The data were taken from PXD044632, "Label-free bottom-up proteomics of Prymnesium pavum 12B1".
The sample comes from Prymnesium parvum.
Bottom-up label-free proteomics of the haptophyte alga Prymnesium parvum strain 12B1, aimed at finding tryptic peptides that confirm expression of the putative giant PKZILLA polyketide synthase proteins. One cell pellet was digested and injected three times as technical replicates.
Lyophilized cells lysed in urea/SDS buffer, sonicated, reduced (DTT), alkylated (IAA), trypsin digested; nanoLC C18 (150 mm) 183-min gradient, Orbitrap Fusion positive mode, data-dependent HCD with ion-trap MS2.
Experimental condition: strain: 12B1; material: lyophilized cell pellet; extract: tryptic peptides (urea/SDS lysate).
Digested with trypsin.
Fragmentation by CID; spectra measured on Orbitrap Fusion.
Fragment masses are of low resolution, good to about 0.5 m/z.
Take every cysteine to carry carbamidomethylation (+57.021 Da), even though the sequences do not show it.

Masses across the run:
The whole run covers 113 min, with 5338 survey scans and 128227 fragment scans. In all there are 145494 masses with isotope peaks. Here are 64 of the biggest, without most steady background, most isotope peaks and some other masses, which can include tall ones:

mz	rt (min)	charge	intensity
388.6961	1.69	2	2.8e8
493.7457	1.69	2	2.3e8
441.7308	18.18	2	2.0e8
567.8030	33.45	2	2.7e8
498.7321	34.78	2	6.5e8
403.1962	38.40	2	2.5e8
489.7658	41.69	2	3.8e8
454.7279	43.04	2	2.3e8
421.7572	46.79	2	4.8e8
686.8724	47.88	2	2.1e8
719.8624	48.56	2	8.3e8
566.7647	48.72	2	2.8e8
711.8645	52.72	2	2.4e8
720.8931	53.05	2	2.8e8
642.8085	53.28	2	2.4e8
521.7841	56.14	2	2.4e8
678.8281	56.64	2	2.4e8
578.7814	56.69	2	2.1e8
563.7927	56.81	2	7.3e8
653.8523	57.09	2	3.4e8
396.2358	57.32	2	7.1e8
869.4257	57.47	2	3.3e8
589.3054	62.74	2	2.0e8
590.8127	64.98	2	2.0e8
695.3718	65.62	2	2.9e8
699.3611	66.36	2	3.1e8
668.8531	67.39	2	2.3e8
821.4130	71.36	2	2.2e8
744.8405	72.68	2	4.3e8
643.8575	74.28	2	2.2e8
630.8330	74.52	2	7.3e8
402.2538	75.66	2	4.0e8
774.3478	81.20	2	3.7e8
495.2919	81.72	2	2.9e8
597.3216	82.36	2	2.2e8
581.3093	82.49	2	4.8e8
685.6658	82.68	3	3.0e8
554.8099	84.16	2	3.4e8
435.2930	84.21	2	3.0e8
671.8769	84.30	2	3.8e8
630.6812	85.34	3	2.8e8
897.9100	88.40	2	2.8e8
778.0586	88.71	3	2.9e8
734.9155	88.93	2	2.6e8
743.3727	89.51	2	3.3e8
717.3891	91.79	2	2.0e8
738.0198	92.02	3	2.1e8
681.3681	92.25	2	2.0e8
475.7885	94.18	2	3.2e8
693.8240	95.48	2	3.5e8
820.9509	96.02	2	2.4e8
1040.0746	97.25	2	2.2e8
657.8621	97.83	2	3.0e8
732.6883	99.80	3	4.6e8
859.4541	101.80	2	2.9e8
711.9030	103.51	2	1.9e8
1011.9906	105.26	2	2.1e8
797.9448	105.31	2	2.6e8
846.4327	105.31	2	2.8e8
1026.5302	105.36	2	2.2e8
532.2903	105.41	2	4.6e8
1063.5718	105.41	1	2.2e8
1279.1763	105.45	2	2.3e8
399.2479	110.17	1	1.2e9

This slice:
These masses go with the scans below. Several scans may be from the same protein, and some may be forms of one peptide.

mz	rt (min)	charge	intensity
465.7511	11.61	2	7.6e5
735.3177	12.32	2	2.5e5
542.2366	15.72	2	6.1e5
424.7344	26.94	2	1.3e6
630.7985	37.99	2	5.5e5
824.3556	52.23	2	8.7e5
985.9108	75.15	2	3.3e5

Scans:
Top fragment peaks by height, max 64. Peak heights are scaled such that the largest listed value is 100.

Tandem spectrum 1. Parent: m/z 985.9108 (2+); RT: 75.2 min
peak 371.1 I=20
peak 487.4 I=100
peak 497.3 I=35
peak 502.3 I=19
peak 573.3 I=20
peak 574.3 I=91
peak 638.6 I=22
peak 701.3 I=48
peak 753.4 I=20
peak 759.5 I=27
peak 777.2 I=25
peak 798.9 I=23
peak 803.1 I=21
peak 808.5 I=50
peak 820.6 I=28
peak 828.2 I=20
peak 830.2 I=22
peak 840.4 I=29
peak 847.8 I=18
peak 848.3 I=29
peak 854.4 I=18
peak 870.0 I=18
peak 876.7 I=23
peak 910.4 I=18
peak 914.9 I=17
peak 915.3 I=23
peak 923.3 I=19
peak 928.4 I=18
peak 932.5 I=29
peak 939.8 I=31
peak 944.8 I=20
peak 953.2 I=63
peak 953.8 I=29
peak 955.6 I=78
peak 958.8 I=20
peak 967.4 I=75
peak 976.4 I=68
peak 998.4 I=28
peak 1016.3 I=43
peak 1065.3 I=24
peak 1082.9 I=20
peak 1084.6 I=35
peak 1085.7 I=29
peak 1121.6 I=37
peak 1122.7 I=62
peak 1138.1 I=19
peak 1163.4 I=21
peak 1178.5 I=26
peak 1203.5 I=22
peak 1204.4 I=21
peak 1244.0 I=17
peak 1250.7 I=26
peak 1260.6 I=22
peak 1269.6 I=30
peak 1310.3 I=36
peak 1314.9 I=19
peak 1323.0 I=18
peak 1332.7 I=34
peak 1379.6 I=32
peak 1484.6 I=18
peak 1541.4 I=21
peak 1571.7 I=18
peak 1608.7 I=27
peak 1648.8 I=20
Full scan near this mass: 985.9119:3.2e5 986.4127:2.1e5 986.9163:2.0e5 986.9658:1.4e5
Top candidate: EAAQDADDAEFSFSPGGEK - 90%
Protein: WW domain-containing protein (AB1Y20_008113, A0AB34IVN4)
Fragment assignments: y5 = 487.4, b5-H2O = 497.3, y6 = 574.3, b7 = 701.3, y8 = 808.5, y9 = 955.6, p-H2O++ = 976.4, b10-H2O = 998.4, b10 = 1016.3, y10 = 1084.6, y10 iso1 = 1085.7, b11 = 1163.4, b12 = 1250.7, b13-H2O = 1379.6, b14 = 1484.6, y15 = 1571.7

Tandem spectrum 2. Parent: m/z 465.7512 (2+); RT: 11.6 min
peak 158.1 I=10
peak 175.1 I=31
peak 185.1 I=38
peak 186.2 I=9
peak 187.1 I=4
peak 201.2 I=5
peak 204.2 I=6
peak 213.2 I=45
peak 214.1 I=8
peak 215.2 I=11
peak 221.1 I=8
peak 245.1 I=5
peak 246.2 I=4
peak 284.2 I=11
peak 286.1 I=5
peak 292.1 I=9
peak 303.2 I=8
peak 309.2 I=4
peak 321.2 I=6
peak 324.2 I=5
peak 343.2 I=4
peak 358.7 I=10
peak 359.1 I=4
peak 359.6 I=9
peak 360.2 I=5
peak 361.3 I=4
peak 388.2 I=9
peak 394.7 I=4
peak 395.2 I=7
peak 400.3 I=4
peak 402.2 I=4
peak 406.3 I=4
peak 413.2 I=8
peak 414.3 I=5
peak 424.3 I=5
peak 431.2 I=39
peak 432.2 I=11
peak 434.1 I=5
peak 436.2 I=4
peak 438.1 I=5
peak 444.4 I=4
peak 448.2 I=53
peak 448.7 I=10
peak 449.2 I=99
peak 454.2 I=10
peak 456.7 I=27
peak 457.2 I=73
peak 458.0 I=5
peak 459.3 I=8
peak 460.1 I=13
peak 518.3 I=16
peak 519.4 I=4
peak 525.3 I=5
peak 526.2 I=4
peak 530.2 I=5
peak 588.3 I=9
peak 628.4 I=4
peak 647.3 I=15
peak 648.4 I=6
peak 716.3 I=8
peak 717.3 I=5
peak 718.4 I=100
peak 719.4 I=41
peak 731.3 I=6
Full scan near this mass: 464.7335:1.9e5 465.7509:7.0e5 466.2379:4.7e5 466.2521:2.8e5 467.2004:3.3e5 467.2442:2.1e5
Top candidate: LVAESQQR - 98%
Protein: WW domain-containing protein (AB1Y20_008113, A0AB34IVN4)
Fragment assignments: y1-NH3 = 158.1, y1 = 175.1, a2 = 185.1, b2 = 213.2, b3 = 284.2, y2 = 303.2, b4-H2O = 395.2, b4 or y3-H2O = 413.2, y3 = 431.2, y3 iso1 = 432.2, p-H2O++ = 457.2, y4 = 518.3, y4 iso1 = 519.4, b6 = 628.4, y5 = 647.3, y5 iso1 = 648.4, y6 = 718.4, y6 iso1 = 719.4

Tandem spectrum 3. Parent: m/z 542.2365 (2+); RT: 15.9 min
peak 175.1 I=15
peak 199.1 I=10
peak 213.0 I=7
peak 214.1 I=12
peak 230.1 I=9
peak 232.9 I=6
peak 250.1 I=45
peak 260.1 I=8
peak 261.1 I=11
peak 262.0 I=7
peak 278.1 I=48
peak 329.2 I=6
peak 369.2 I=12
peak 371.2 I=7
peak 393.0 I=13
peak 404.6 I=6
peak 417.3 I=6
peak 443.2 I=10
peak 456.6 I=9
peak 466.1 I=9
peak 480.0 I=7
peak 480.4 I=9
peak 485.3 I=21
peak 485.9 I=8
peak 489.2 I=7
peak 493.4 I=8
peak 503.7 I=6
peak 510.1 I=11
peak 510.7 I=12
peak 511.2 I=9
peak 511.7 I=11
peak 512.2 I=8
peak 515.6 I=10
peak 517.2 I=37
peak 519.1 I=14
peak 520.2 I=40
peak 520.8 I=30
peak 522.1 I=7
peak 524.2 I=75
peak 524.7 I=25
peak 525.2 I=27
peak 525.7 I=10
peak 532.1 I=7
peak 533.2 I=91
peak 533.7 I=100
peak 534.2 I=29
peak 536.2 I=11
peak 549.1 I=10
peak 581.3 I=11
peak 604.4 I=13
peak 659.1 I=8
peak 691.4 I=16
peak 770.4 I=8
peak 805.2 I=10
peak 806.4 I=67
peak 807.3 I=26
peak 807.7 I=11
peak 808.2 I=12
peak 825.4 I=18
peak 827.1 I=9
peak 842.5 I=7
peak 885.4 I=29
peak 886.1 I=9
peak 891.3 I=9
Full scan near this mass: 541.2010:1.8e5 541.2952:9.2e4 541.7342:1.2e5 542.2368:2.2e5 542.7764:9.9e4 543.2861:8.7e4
Top candidate: NYDSSPSASR - 95%
Protein: EF-hand domain-containing protein (AB1Y20_011060, A0AB34IPB7)
Fragment assignments: y1 = 175.1, a2 = 250.1, b2-H2O = 260.1, b2-NH3 = 261.1, b2 = 278.1, b3 = 393.0, b4 = 480.0, y9++ = 485.3, y5 = 517.2, p-H2O++ = 533.7, b5-H2O = 549.1, y6 = 604.4, y7 = 691.4, b8-NH3 = 805.2, y8 = 806.4, y8 iso1 = 807.3, b9-H2O = 891.3

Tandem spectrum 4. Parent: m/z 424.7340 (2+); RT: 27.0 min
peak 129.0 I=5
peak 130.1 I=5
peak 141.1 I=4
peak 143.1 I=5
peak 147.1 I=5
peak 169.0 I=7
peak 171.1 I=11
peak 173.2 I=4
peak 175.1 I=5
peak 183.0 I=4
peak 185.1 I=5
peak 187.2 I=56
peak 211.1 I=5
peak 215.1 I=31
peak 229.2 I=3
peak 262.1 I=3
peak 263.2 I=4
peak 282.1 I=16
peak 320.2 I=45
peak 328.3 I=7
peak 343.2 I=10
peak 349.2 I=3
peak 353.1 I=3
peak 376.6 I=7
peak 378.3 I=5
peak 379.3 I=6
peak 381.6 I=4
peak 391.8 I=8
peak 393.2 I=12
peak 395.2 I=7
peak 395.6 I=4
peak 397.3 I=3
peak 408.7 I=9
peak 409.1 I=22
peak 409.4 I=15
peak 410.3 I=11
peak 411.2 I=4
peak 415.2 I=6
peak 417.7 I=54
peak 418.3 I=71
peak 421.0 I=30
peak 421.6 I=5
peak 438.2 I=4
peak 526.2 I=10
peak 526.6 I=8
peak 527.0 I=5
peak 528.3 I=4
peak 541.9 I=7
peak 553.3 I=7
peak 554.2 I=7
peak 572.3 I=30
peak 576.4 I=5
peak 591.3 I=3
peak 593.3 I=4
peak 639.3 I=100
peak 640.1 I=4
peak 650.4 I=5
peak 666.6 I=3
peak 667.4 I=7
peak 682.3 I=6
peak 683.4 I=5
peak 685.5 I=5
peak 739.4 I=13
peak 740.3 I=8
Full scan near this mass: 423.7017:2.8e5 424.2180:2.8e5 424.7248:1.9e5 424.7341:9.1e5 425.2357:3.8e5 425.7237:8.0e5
Top candidate: no confident match

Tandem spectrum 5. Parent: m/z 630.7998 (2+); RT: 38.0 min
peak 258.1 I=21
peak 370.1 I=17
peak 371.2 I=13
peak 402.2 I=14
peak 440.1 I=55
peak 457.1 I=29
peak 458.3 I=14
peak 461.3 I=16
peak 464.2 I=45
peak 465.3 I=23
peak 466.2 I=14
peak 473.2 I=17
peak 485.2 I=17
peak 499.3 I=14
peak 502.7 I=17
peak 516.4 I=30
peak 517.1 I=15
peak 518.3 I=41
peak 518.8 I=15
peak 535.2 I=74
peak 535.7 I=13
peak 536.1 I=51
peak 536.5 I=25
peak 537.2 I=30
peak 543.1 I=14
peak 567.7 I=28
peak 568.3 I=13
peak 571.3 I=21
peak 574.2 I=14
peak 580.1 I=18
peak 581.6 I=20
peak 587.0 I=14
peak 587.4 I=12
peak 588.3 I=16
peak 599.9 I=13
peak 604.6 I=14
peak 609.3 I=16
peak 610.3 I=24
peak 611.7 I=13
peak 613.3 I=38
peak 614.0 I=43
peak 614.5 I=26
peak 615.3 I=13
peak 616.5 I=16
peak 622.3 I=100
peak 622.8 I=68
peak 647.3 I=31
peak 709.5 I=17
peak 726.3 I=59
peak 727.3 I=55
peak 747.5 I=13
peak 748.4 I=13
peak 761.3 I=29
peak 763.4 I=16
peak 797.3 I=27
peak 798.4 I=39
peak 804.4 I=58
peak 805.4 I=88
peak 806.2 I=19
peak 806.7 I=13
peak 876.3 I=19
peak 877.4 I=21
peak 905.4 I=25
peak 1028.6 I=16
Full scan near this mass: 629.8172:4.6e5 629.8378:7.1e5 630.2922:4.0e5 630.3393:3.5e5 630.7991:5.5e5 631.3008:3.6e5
Top candidate: GAEQAGLVACER - 90%
Protein: Uncharacterized protein (AB1Y20_010886, A0AB34IPR8)
Fragment assignments: b3 = 258.1, b5-NH3 = 440.1, b5 = 457.1, y3 = 464.2, y4 = 535.2, b7-H2O = 609.3, p-NH3++ = 622.8, b8 = 726.3, b9 = 797.3, y7 = 804.4

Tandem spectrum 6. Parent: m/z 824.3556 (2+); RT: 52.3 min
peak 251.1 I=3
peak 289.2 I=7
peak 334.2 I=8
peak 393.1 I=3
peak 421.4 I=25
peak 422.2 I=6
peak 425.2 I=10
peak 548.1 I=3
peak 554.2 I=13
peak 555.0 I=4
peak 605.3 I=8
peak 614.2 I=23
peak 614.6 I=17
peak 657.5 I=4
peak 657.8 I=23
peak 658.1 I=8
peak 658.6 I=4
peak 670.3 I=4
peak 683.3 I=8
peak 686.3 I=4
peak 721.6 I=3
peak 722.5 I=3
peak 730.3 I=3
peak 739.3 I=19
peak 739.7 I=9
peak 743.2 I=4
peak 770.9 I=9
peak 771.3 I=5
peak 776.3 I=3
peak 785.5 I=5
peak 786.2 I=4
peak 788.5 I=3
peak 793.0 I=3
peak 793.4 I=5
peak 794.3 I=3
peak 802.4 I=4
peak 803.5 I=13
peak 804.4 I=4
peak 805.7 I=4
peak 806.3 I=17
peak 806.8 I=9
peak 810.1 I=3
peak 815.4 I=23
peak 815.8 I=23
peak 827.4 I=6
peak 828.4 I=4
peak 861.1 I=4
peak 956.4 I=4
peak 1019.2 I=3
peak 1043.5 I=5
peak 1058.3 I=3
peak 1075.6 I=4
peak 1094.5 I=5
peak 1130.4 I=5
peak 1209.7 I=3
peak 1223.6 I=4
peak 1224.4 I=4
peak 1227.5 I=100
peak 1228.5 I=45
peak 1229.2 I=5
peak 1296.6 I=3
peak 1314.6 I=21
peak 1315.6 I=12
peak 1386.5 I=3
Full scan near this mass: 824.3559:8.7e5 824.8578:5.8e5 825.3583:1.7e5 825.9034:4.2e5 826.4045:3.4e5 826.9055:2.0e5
Top candidate: GLYSPSSEGSEEYSR - 99%
Protein: EF-hand domain-containing protein (AB1Y20_011060, A0AB34IPB7)
Fragment assignments: b3 = 334.2, a4 = 393.1, b4 = 421.4, b4 iso1 = 422.2, y3 = 425.2, y4 = 554.2, b6 = 605.3, y11++ = 614.2, y12++ = 657.8, y5 = 683.3, y13++ = 739.3, a8 = 793.4, b8-H2O = 803.5, b8-H2O iso1 = 804.4, p-H2O++ = 815.4, y7 = 827.4, y8 = 956.4, y9 = 1043.5, b11 = 1094.5, y10 = 1130.4, y11-H2O = 1209.7, b12 = 1223.6, y11 = 1227.5, y11 iso1 = 1228.5, y12-H2O = 1296.6, y12 = 1314.6, y12 iso1 = 1315.6, b13 = 1386.5

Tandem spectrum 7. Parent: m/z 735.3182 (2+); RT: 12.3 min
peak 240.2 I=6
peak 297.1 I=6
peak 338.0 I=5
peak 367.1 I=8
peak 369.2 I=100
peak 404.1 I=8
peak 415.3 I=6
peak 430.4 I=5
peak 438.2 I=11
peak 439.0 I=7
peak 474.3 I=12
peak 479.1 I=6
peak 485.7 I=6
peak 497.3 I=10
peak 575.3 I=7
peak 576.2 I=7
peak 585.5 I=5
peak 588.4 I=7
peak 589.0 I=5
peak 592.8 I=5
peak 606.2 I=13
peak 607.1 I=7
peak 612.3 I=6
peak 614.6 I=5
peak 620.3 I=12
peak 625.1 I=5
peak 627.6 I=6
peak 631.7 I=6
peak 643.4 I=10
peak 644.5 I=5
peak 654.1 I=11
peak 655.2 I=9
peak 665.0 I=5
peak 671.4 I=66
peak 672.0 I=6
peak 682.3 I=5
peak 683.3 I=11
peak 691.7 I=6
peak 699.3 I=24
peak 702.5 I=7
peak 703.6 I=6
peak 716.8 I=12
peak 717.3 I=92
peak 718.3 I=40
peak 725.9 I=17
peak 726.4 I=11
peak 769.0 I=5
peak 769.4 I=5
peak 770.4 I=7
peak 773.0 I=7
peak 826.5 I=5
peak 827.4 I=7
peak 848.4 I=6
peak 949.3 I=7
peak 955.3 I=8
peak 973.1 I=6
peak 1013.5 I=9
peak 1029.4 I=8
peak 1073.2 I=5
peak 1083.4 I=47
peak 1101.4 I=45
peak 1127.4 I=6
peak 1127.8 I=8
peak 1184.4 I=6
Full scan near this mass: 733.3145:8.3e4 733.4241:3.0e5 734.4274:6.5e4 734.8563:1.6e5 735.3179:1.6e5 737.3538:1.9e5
Top candidate: GGGGGGGGGEGSGEGAPPR - 99%
Protein: WW domain-containing protein (AB1Y20_008113, A0AB34IVN4)
Fragment assignments: y3 = 369.2, y5 = 497.3, y14++ = 592.8, b10 = 643.4, b10 iso1 = 644.5, b11-H2O = 682.3, y7 = 683.3, p-H2O++ = 726.4, b12-H2O = 769.4, y8 = 770.4, y9 = 827.4, b14-H2O = 955.3, y11 = 1013.5, b16-H2O = 1083.4, b16 = 1101.4

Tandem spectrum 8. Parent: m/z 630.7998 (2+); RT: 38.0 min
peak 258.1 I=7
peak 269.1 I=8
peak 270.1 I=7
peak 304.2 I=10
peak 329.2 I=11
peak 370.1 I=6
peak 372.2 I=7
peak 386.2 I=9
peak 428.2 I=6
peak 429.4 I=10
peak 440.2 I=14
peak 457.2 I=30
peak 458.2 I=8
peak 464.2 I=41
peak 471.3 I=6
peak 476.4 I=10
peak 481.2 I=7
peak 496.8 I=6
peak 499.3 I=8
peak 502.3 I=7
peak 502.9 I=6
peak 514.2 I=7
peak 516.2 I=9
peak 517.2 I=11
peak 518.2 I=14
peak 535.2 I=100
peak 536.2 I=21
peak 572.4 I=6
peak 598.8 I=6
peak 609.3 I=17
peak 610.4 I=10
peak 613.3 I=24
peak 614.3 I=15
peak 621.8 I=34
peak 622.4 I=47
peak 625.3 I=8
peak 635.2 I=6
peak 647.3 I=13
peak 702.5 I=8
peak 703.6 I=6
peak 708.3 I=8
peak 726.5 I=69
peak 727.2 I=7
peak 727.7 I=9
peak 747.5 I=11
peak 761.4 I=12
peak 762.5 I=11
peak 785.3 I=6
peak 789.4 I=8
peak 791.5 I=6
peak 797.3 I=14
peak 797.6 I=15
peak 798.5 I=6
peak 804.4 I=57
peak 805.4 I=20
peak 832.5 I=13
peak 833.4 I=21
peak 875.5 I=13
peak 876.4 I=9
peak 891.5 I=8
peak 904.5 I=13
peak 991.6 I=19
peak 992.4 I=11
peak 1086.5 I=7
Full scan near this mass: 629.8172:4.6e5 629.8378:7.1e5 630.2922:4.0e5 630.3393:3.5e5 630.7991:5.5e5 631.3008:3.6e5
The same precursor as scan 5 and at about the same time. Recurring here: that scan's b3, b5, b8, y3, y4 and y7.
Top candidate: GAEQAGLVACER - 99%
Protein: Uncharacterized protein (AB1Y20_010886, A0AB34IPR8)
Fragment assignments: b3 = 258.1, y2 = 304.2, b4 = 386.2, b5-NH3 = 440.2, b5 = 457.2, b5 iso1 = 458.2, y3 = 464.2, y9++ = 502.3, b6 = 514.2, y4-H2O = 517.2, y4-NH3 = 518.2, y4 = 535.2, y4 iso1 = 536.2, b7-H2O = 609.3, p-H2O++ = 621.8, b8-H2O = 708.3, b8 = 726.5, y6 = 747.5, y7 = 804.4, y7 iso1 = 805.4, y8 = 875.5, y8 iso1 = 876.4, b11 = 1086.5

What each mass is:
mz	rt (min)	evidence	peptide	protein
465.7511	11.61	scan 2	LVAESQQR	WW domain-containing protein (A0AB34IVN4)
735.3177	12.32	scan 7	GGGGGGGGGEGSGEGAPPR	WW domain-containing protein (A0AB34IVN4)
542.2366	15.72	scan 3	NYDSSPSASR	EF-hand domain-containing protein (A0AB34IPB7)
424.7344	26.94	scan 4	not assigned	-
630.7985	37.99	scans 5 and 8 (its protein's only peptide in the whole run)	GAEQAGLVACER	Uncharacterized protein (A0AB34IPR8) (rests on one peptide)
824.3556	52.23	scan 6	GLYSPSSEGSEEYSR	EF-hand domain-containing protein (A0AB34IPB7)
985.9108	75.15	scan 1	EAAQDADDAEFSFSPGGEK	WW domain-containing protein (A0AB34IVN4)

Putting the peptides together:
- Scans 1, 2 and 7: 3 peptides of WW domain-containing protein (AB1Y20_008113, A0AB34IVN4). These scans cover residues 50-68, 149-156 and 771-789 of its 1107 residues.
- Scans 3 and 6: 2 peptides of EF-hand domain-containing protein (AB1Y20_011060, A0AB34IPB7). These scans cover residues 451-475 of its 837 residues.